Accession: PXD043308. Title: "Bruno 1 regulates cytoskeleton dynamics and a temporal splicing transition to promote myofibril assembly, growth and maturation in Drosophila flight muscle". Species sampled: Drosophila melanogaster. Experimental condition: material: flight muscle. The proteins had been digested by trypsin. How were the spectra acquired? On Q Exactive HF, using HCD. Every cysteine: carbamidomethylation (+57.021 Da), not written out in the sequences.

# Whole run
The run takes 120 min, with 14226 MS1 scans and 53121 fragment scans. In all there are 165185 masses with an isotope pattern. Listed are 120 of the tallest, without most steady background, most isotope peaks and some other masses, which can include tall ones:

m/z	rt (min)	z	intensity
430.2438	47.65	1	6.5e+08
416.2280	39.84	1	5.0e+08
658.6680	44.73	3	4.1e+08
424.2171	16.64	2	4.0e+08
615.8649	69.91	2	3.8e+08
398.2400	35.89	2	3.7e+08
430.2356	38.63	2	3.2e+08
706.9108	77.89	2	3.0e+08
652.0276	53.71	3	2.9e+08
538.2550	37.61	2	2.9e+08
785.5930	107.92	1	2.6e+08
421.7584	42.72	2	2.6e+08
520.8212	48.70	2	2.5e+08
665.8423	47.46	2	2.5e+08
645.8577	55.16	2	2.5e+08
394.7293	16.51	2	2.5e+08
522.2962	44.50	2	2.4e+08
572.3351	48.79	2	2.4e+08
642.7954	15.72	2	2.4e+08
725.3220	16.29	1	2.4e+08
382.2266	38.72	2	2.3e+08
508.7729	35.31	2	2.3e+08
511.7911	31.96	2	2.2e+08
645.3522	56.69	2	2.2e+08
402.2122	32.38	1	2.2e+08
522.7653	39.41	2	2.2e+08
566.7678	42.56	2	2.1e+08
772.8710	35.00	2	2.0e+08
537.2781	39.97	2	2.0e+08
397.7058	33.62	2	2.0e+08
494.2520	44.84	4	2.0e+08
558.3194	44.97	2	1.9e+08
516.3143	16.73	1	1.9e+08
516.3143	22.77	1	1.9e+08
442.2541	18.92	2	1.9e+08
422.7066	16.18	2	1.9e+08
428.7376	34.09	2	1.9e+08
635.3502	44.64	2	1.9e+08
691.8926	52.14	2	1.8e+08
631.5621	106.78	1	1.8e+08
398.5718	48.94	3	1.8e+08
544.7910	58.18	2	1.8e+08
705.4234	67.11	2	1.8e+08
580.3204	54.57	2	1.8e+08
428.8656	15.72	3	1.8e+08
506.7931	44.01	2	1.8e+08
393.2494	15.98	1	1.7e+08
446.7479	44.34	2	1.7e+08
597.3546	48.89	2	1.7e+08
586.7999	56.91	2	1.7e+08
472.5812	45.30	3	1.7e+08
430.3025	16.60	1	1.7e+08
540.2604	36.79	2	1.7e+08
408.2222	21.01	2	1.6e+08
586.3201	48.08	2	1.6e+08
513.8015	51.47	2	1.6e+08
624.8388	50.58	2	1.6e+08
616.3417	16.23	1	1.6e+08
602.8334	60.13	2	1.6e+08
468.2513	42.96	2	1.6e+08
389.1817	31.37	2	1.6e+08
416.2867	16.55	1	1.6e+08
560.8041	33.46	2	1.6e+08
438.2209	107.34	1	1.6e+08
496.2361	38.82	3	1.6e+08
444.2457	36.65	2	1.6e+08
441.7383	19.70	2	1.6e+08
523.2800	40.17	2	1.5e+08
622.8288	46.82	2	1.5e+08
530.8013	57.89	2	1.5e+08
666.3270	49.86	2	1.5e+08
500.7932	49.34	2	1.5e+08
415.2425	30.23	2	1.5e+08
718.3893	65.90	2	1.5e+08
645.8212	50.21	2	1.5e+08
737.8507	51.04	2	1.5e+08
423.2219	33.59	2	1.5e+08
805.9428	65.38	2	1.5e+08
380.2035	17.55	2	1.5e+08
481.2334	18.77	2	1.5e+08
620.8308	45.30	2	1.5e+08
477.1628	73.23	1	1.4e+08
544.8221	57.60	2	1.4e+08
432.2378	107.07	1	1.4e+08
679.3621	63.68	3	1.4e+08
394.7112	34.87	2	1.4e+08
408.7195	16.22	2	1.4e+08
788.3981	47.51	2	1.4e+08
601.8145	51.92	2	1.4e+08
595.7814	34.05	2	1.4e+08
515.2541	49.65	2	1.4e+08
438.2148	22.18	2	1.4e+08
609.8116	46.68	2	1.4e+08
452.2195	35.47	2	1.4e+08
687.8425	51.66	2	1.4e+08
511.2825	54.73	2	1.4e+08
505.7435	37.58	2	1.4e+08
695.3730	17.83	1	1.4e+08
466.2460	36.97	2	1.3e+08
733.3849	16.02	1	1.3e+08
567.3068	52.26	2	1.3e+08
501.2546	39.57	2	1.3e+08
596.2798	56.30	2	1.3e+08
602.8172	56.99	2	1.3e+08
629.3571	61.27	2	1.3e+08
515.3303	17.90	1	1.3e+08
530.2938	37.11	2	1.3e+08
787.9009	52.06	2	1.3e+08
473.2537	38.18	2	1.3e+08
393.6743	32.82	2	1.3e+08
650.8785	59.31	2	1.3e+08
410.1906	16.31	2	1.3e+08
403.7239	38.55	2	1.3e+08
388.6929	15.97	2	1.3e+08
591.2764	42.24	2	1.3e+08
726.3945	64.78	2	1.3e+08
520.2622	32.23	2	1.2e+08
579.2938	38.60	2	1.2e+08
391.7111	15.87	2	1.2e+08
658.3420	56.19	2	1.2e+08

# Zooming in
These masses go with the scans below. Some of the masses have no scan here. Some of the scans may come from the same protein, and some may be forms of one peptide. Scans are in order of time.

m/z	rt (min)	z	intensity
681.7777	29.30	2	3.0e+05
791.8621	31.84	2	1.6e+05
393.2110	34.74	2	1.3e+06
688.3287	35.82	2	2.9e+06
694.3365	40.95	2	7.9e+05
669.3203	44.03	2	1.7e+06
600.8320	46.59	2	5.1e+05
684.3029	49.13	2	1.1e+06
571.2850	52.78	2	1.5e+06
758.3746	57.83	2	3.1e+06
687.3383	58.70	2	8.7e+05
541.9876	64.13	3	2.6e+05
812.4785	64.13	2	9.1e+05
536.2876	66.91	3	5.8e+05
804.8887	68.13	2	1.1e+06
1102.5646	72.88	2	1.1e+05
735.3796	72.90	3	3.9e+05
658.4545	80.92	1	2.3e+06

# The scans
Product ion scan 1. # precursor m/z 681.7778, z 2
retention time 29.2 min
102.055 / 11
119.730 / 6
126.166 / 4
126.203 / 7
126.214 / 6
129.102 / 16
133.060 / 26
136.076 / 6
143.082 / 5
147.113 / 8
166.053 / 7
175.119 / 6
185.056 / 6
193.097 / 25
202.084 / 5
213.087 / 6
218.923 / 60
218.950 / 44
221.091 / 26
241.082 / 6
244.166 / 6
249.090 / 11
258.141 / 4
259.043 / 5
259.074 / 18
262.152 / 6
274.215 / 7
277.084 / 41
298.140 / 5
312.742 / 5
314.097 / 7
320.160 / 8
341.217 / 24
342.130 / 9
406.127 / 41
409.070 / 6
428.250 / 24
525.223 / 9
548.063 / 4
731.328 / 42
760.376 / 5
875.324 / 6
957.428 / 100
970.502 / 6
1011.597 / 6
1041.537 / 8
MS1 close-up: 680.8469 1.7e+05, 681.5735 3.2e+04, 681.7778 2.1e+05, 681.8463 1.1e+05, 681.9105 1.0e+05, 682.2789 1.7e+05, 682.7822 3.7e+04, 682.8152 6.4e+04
Top hit: M[Oxidation]EEPEPNEESR
Confidence in the match: 99%
Annotated peaks: immonium E at 102.06, y1 at 175.12, b2-CH4SO at 213.09, a2 at 249.09, b2-H2O at 259.07, y2 at 262.15, b2 at 277.08, b3-CH4SO at 342.13, b3 at 406.13, y6 at 731.33, y8 at 957.43

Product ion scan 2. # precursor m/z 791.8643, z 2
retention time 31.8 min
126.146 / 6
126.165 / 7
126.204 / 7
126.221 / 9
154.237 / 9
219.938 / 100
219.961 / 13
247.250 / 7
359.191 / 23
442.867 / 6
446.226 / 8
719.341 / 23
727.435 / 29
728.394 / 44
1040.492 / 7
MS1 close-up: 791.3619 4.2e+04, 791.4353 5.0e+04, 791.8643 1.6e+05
Top hit: SGPGENGEAHSLSPDK as its M+1 isotope
Confidence in the match: 90%
Annotated peaks: y3 at 359.19, y4 at 446.23, y14^2 at 719.34, y10 at 1040.49

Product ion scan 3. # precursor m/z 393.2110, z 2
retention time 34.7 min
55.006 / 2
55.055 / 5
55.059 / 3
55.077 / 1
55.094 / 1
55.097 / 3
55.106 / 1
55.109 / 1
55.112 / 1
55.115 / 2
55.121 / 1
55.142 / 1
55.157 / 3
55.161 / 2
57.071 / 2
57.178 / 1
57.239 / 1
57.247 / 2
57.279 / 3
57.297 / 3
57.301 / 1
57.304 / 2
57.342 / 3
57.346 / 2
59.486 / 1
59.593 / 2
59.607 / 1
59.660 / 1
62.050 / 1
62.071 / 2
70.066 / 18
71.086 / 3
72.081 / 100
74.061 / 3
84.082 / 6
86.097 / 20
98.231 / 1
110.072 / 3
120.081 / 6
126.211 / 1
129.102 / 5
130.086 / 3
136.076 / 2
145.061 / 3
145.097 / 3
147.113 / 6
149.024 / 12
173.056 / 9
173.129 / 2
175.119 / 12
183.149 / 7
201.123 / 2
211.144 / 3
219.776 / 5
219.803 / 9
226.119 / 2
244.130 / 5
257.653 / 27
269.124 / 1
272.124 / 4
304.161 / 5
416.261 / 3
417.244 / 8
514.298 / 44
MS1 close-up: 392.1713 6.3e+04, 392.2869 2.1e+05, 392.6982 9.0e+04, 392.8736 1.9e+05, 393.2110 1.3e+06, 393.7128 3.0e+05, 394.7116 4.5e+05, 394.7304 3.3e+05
Top hit: DGVPIER
Confidence in the match: 98%
Annotated peaks: immonium P at 70.07, immonium V at 72.08, immonium L/I at 86.10, a2 at 145.06, b2 at 173.06, y1 at 175.12, int(PI-CO) at 183.15, int(PI) at 211.14, a3 at 244.13, y4^2 at 257.65, b3 at 272.12, y2 at 304.16, y3 at 417.24, y4 at 514.30

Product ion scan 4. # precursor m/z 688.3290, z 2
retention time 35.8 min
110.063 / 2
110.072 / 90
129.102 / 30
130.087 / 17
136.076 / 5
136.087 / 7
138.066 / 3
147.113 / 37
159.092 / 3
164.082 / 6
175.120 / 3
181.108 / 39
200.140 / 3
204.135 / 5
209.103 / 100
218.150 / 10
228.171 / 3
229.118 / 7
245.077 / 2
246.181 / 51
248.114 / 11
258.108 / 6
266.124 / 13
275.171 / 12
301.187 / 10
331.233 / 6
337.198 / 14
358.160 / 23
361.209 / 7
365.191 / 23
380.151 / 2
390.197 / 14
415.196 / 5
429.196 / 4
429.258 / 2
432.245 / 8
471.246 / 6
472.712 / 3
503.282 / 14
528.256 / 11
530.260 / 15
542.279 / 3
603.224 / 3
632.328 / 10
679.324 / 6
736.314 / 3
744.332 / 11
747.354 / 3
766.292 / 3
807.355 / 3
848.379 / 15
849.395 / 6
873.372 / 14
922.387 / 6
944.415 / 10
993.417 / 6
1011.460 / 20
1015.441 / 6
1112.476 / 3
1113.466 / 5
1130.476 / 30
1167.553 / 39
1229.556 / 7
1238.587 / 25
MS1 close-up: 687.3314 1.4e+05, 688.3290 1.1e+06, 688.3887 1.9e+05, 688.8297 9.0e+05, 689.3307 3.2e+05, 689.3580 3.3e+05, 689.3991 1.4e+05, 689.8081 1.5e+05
Top hit: HAGVYTDEAADVK
Confidence in the match: 99%
Annotated peaks: immonium H at 110.07, y1-H2O at 129.10, y1-NH3 at 130.09, immonium Y at 136.08, y1 at 147.11, a2 at 181.11, b2 at 209.10, y2-H2O at 228.17, int(DE) at 245.08, y2 at 246.18, b3-H2O at 248.11, int(AAD) at 258.11, b3 at 266.12, a4 at 337.20, y3 at 361.21, b4 at 365.19, y4 at 432.25, b9^2 at 472.71, y5 at 503.28, b5 at 528.26, y6 at 632.33, precursor-H2O^2 at 679.32, b7 at 744.33, y7 at 747.35, b8 at 873.37, b9 at 944.42, y9 at 1011.46, b10 at 1015.44, b11-H2O at 1112.48, b11 at 1130.48, y11 at 1167.55, b12 at 1229.56, y12 at 1238.59

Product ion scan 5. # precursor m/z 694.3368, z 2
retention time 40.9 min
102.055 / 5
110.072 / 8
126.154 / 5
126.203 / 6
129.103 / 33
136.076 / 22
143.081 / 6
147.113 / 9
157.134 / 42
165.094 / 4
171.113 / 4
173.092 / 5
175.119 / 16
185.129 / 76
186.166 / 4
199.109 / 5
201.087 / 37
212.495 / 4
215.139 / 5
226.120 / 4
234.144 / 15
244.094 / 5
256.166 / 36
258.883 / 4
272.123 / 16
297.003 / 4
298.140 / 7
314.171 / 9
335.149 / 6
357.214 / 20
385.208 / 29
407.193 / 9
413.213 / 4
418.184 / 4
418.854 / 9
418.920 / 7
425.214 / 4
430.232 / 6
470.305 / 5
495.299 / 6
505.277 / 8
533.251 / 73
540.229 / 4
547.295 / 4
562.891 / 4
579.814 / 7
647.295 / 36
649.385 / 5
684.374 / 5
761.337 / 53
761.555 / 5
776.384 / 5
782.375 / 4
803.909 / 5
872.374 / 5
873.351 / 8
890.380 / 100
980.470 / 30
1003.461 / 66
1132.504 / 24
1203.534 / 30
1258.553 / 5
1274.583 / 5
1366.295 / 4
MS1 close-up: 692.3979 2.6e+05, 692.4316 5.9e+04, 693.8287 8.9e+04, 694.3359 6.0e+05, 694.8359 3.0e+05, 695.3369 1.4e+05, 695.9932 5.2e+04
Top hit: LAAEIENNPTCR
Confidence in the match: 99%
Annotated peaks: immonium E at 102.06, int(AA) at 143.08, a2 at 157.13, int(PT-CO) at 171.11, int(AE-CO) at 173.09, y1 at 175.12, b2 at 185.13, int(PT) at 199.11, int(AE) at 201.09, int(EN) at 244.09, b3 at 256.17, int(AAE) at 272.12, int(AEI) at 314.17, y2 at 335.15, a4 at 357.21, b4 at 385.21, y3-H2O at 418.18, y4 at 533.25, y5 at 647.30, y6 at 761.34, y7-H2O at 872.37, y7-NH3 at 873.35, y7 at 890.38, y8 at 1003.46, y9 at 1132.50, y10 at 1203.53, y11 at 1274.58

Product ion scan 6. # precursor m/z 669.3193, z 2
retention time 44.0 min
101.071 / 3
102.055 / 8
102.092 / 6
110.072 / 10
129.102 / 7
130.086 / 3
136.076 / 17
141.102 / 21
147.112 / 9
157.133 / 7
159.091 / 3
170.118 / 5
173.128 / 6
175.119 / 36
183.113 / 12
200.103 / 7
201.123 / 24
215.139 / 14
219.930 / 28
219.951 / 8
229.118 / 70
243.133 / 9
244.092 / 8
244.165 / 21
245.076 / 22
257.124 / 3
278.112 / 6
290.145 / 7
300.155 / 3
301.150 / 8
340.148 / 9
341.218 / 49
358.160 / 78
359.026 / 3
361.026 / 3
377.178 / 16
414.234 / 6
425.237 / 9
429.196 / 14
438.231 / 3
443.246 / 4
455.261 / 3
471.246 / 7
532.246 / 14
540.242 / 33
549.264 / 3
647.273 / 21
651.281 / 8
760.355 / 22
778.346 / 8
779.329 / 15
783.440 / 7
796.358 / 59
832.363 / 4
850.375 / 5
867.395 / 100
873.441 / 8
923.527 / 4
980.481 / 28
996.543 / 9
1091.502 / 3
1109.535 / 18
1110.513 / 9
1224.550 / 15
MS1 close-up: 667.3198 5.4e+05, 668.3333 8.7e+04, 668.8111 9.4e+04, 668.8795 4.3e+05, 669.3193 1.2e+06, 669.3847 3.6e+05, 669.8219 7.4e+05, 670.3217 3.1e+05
Top hit: LDELAQQYSDR
Confidence in the match: 99%
Annotated peaks: immonium Q at 101.07, immonium E at 102.06, immonium Y at 136.08, y1 at 175.12, int(AQ) at 200.10, a2 at 201.12, int(EL-CO) at 215.14, b2 at 229.12, int(EL) at 243.13, int(DE) at 245.08, int(QQ) at 257.12, y2 at 290.15, b3-H2O at 340.15, b3 at 358.16, y3 at 377.18, int(DELA) at 429.20, a4 at 443.25, b4 at 471.25, y4 at 540.24, y6-H2O at 778.35, y6-NH3 at 779.33, y6 at 796.36, y7-NH3 at 850.38, y7 at 867.40, y8 at 980.48, y9-H2O at 1091.50, y10 at 1224.55

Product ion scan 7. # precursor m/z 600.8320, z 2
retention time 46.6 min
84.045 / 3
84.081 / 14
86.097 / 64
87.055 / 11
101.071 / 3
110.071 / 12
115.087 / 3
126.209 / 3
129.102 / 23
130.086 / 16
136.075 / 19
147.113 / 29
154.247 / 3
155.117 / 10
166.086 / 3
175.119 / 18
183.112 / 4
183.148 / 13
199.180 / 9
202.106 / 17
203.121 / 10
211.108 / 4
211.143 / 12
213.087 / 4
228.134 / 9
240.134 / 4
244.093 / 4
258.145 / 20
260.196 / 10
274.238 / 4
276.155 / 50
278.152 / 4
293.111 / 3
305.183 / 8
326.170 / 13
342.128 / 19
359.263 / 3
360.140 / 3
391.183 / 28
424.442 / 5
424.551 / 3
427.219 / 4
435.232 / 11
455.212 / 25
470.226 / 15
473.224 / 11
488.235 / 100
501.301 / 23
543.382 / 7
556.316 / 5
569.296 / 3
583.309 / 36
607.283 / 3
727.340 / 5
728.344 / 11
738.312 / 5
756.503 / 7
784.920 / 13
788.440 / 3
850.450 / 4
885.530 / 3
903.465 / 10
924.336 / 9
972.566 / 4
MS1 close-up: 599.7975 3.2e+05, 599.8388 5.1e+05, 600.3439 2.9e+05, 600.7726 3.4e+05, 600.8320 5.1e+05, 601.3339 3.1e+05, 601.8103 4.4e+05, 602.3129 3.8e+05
Top hit: GGNSENVALVIK
Confidence in the match: 99%
Annotated peaks: immonium E-H2O at 84.05, immonium K-NH3 at 84.08, immonium L/I at 86.10, a2 at 87.06, y1-H2O at 129.10, y1-NH3 at 130.09, y1 at 147.11, y2 at 260.20, y3 at 359.26, y5 at 543.38, y7 at 756.50, y8 at 885.53, y9 at 972.57

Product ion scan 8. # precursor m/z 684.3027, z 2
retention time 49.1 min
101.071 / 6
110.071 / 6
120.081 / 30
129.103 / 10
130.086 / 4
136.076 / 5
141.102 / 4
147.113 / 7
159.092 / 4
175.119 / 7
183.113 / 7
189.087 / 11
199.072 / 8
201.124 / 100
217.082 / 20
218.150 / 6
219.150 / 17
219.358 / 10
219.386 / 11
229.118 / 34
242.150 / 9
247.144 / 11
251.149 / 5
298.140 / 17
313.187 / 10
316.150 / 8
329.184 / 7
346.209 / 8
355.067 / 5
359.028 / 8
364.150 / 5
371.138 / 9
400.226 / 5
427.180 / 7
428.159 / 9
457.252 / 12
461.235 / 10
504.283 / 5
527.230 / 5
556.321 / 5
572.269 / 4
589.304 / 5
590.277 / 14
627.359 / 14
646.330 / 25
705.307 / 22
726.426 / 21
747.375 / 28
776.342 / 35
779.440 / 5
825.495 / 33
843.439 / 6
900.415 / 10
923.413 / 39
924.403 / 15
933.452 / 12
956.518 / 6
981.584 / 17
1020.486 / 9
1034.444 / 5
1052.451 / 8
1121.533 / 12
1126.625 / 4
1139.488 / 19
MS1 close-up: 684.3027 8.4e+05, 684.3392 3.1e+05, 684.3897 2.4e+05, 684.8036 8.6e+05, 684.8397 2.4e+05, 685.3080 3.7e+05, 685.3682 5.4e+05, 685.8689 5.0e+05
Top hit: DLSEFADEDQAK
Confidence in the match: 99%
Annotated peaks: immonium Q at 101.07, immonium F at 120.08, y1-H2O at 129.10, y1-NH3 at 130.09, y1 at 147.11, int(SE-CO) at 189.09, int(SE-H2O) at 199.07, a2 at 201.12, int(SE) at 217.08, y2 at 218.15, b2 at 229.12, b3-H2O at 298.14, b3 at 316.15, y3-NH3 at 329.18, y3 at 346.21, int(SEF) at 364.15, b4-H2O at 427.18, y4 at 461.24, y5-H2O at 572.27, y5 at 590.28, y6 at 705.31, y7 at 776.34, y8 at 923.41, y9-H2O at 1034.44, y9 at 1052.45, y10 at 1139.49
Likely interfering peptide: VFTSWTGGGAAASR (2+), giving y1 at 175.12, b2 at 247.14, y7 at 589.30, y8 at 646.33, y9 at 747.38, y10 at 933.45, y11 at 1020.49, y12 at 1121.53

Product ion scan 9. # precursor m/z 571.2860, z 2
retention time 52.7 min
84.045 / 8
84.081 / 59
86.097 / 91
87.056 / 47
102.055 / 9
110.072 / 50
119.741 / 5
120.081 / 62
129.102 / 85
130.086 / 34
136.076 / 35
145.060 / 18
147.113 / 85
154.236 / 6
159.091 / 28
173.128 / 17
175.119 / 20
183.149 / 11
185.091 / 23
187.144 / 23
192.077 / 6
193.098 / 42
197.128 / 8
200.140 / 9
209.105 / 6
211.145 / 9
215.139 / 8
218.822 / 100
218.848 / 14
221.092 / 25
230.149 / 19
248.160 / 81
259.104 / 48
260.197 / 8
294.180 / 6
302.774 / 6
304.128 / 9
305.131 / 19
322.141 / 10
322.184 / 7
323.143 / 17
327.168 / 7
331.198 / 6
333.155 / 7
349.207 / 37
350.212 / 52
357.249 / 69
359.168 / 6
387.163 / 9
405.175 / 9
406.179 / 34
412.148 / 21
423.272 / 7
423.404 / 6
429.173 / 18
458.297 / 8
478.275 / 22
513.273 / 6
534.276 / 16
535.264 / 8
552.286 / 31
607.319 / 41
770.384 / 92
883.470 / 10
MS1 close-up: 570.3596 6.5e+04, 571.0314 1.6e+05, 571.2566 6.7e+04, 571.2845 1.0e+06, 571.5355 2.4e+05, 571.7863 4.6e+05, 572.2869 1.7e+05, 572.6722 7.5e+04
Top hit: SGNIYEGVFR
Confidence in the match: 99%
Annotated peaks: immonium E-H2O at 84.05, immonium L/I at 86.10, immonium N at 87.06, immonium E at 102.06, immonium F at 120.08, immonium Y at 136.08, b2 at 145.06, y1 at 175.12, b3 at 259.10, y2 at 322.18, y4 at 478.28, y5 at 607.32, y6 at 770.38, y7 at 883.47

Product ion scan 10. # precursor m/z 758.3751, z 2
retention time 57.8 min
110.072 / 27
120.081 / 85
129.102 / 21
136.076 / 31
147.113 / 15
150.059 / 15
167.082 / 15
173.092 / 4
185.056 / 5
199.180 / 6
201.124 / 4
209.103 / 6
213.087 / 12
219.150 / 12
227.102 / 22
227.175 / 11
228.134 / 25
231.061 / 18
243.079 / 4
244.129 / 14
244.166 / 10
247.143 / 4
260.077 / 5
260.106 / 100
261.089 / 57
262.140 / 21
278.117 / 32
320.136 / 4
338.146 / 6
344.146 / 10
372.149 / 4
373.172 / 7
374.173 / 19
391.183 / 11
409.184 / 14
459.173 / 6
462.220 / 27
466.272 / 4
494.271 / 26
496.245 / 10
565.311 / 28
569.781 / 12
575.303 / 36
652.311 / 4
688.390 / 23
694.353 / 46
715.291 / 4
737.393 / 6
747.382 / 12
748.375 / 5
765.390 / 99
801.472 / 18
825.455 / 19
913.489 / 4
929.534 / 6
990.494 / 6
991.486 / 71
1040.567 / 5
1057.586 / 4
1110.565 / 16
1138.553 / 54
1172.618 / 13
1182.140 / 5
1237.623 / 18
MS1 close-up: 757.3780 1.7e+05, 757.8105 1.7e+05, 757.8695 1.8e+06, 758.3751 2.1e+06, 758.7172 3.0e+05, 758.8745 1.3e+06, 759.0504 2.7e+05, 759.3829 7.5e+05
Top hit: DDLDQQLILAEDK
Confidence in the match: 90%
Annotated peaks: y1-H2O at 129.10, y1 at 147.11, b2 at 231.06, y2-H2O at 244.13, y2 at 262.14, b3 at 344.15, y3-H2O at 373.17, y3 at 391.18, b4 at 459.17, y4 at 462.22, y5 at 575.30, y6 at 688.39, b6 at 715.29, y7 at 801.47, y8 at 929.53, y9-NH3 at 1040.57, y9 at 1057.59, y10 at 1172.62

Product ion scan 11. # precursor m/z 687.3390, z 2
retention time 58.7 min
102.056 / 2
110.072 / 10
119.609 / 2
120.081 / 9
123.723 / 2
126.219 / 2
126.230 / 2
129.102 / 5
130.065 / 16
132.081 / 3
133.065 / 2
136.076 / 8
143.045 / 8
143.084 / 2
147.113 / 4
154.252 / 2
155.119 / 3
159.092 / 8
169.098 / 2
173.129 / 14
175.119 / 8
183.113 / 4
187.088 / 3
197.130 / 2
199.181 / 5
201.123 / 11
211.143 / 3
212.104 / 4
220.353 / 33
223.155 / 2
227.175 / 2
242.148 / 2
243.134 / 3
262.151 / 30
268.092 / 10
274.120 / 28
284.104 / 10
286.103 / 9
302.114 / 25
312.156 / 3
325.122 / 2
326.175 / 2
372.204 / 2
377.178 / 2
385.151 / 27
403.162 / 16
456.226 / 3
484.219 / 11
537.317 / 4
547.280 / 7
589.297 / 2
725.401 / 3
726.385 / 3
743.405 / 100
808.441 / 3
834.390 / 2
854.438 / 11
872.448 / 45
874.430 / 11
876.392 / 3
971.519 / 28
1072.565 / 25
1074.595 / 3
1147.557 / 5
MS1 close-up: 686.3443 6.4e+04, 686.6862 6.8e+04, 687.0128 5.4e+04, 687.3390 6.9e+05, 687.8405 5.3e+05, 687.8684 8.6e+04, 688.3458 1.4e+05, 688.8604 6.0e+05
Top hit: DWTVEPVGLDSR
Confidence in the match: 99%
Annotated peaks: immonium E at 102.06, immonium W at 159.09, int(TV-CO) at 173.13, y1 at 175.12, int(TV-H2O) at 183.11, int(PV) at 197.13, int(TV) at 201.12, y2 at 262.15, a2 at 274.12, b2-H2O at 284.10, b2 at 302.11, y7^2 at 372.20, y3 at 377.18, b3-H2O at 385.15, b3 at 403.16, b4-H2O at 484.22, y5 at 547.28, y7-H2O at 725.40, y7-NH3 at 726.39, y7 at 743.41, y8-H2O at 854.44, y8 at 872.45, y9 at 971.52, y10 at 1072.57

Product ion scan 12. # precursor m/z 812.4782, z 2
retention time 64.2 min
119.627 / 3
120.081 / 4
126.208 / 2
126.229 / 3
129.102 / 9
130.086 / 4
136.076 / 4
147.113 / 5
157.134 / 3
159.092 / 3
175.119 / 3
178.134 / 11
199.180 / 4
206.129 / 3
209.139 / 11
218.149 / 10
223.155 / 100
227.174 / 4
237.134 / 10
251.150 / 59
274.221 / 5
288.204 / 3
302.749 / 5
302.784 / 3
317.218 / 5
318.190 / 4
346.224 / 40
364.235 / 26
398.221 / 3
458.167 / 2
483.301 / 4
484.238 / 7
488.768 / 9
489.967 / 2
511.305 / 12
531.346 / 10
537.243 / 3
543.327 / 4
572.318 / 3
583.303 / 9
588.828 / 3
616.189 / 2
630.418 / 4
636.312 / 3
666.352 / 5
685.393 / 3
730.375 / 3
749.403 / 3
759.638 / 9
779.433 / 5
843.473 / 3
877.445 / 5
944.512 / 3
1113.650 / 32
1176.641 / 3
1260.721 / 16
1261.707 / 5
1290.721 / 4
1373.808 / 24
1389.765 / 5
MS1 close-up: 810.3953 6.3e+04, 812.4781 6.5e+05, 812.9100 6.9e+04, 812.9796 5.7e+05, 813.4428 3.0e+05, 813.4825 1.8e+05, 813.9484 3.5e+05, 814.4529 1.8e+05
Top hit: HIIFPADTVVTIVAK
Confidence in the match: 99%
Annotated peaks: immonium F at 120.08, y1-H2O at 129.10, y1-NH3 at 130.09, y1 at 147.11, int(II-CO) at 199.18, y2 at 218.15, a2 at 223.16, int(II) at 227.17, b2 at 251.15, y3 at 317.22, b3-H2O at 346.22, b3 at 364.24, int(PADTV) at 484.24, b9-H2O^2 at 488.77, b4 at 511.31, y5 at 531.35, b11-H2O^2 at 588.83, y6 at 630.42, y11 at 1113.65, b11-H2O at 1176.64, y12 at 1260.72, y13 at 1373.81

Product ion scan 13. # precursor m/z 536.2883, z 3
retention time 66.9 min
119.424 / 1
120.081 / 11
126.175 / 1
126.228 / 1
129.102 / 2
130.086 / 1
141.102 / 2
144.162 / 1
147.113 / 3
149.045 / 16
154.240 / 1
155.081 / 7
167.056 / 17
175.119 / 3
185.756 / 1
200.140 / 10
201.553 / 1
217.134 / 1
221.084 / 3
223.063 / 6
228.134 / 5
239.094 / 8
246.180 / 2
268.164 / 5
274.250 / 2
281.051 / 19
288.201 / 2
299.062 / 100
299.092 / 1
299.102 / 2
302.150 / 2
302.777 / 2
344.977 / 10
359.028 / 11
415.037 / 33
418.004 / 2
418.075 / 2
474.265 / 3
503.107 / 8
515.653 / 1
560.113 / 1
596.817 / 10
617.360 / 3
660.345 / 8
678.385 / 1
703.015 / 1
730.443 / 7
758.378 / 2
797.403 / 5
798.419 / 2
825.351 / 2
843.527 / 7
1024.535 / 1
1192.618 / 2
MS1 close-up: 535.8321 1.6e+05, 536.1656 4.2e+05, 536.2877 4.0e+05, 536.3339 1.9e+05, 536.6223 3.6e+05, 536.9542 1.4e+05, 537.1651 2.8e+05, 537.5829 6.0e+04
Top hit: FPGLPANLHWGELR
Confidence in the match: 90%
Annotated peaks: immonium F at 120.08, y1 at 175.12, a2 at 217.13, y2 at 288.20, b3 at 302.15, y4 at 474.27, y10^2 at 596.82, y5 at 660.35, y6 at 797.40, y8 at 1024.54, y10 at 1192.62

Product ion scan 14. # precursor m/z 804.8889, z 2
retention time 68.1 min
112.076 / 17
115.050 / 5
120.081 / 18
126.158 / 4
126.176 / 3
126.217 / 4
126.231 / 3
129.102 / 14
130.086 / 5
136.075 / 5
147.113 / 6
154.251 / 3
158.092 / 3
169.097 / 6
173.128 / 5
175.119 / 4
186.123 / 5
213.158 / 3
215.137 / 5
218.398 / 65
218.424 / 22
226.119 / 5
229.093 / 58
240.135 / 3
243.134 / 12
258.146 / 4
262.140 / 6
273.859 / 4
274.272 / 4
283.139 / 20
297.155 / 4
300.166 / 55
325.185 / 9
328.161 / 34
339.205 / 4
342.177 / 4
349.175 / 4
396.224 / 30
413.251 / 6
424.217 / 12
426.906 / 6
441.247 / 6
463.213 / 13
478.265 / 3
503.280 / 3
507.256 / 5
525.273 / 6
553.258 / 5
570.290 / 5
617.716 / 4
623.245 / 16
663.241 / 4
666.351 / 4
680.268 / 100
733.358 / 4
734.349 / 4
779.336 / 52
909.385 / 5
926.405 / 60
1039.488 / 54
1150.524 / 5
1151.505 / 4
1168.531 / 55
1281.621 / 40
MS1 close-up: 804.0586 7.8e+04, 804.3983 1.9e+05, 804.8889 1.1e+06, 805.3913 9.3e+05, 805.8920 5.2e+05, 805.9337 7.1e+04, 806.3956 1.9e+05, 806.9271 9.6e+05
Top hit: GGNVLELFVGCNSDK
Confidence in the match: 99%
Annotated peaks: b2 at 115.05, immonium F at 120.08, y1-H2O at 129.10, y1-NH3 at 130.09, y1 at 147.11, int(VL) at 213.16, int(LE-CO) at 215.14, b3 at 229.09, int(LE) at 243.13, y2 at 262.14, a4 at 300.17, b4 at 328.16, y3 at 349.18, a5 at 413.25, b5-NH3 at 424.22, b5 at 441.25, y4 at 463.21, b6-NH3 at 553.26, b6 at 570.29, y5 at 623.25, y6-NH3 at 663.24, b7-NH3 at 666.35, y6 at 680.27, y7 at 779.34, y8-NH3 at 909.39, y8 at 926.41, y9 at 1039.49, y10-H2O at 1150.52, y10-NH3 at 1151.51, y10 at 1168.53, y11 at 1281.62

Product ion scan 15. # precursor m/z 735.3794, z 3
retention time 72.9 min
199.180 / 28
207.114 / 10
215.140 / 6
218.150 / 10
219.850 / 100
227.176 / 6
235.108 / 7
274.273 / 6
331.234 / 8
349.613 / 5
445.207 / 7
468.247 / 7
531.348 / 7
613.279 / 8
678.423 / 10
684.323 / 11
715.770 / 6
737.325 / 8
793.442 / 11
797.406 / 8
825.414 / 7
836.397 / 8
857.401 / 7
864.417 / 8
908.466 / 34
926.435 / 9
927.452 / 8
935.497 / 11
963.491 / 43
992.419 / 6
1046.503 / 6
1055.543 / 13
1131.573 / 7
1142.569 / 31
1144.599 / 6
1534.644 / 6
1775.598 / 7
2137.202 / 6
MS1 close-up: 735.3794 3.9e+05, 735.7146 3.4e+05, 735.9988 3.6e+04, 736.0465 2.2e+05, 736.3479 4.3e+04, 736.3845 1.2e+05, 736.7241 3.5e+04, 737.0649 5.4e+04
Top hit: ILDVNHDGVVSFDDFSLLAK
Confidence in the match: 99%
Annotated peaks: a2 at 199.18, int(SF-CO) at 207.11, y2 at 218.15, b2 at 227.18, int(SF) at 235.11, y3 at 331.23, y5 at 531.35, y6 at 678.42, y7 at 793.44, y15^2 at 825.41, b8 at 864.42, y8 at 908.47, a9 at 935.50, b9 at 963.49, y9 at 1055.54, b11-H2O at 1131.57, y10 at 1142.57

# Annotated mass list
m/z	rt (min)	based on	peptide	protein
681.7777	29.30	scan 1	M[Oxidation]EEPEPNEESR	vnc
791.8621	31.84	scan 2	SGPGENGEAHSLSPDK as its M+1 isotope	Pgant7
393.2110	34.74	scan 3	DGVPIER	nrm
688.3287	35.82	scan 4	HAGVYTDEAADVK	TrxT-RA
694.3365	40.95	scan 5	LAAEIENNPTCR	Atx2
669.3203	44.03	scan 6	LDELAQQYSDR	TrxT-RA
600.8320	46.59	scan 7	GGNSENVALVIK	nrm
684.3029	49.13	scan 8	DLSEFADEDQAK	vnc
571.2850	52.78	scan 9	SGNIYEGVFR	Atx2
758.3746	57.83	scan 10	DDLDQQLILAEDK	TrxT-RA
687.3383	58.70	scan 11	DWTVEPVGLDSR	nrm
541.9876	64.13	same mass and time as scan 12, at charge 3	HIIFPADTVVTIVAK	Atx2
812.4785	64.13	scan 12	HIIFPADTVVTIVAK	Atx2
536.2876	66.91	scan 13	FPGLPANLHWGELR	Pgant7
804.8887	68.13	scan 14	GGNVLELFVGCNSDK	TrxT-RA
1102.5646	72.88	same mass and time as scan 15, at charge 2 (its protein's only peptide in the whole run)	ILDVNHDGVVSFDDFSLLAK	CBP (rests on one peptide)
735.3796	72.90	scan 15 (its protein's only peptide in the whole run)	ILDVNHDGVVSFDDFSLLAK	CBP (rests on one peptide)
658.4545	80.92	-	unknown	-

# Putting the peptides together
- Scans 1 and 8: 2 peptides of N-terminal amino-acid N(alpha)-acetyltransferase NatA (vnc, Q9VT75). These scans cover residues 60-70 and 152-163 of its 196 residues.
- Scans 2 and 13: 2 peptides of N-acetylgalactosaminyltransferase 7 (Pgant7, Q8MV48). These scans cover residues 82-97 and 459-472 of its 591 residues.
- Scans 3, 7 and 11: 3 peptides of Neuromusculin, isoform E (nrm, M9NE05). These scans cover residues 429-440, 632-643 and 708-714 of its 2192 residues.
- Scans 4, 6, 10 and 14: 4 peptides of AT05857p (TrxT-RA, C8VV89). These scans cover residues 23-35, 56-66, 97-111 and 119-131 of its 171 residues.
- Scans 5, 9 and 12: 3 peptides of Ataxin-2 homolog (Atx2, Q8SWR8). These scans cover residues 79-88, 118-132 and 234-245 of its 1084 residues.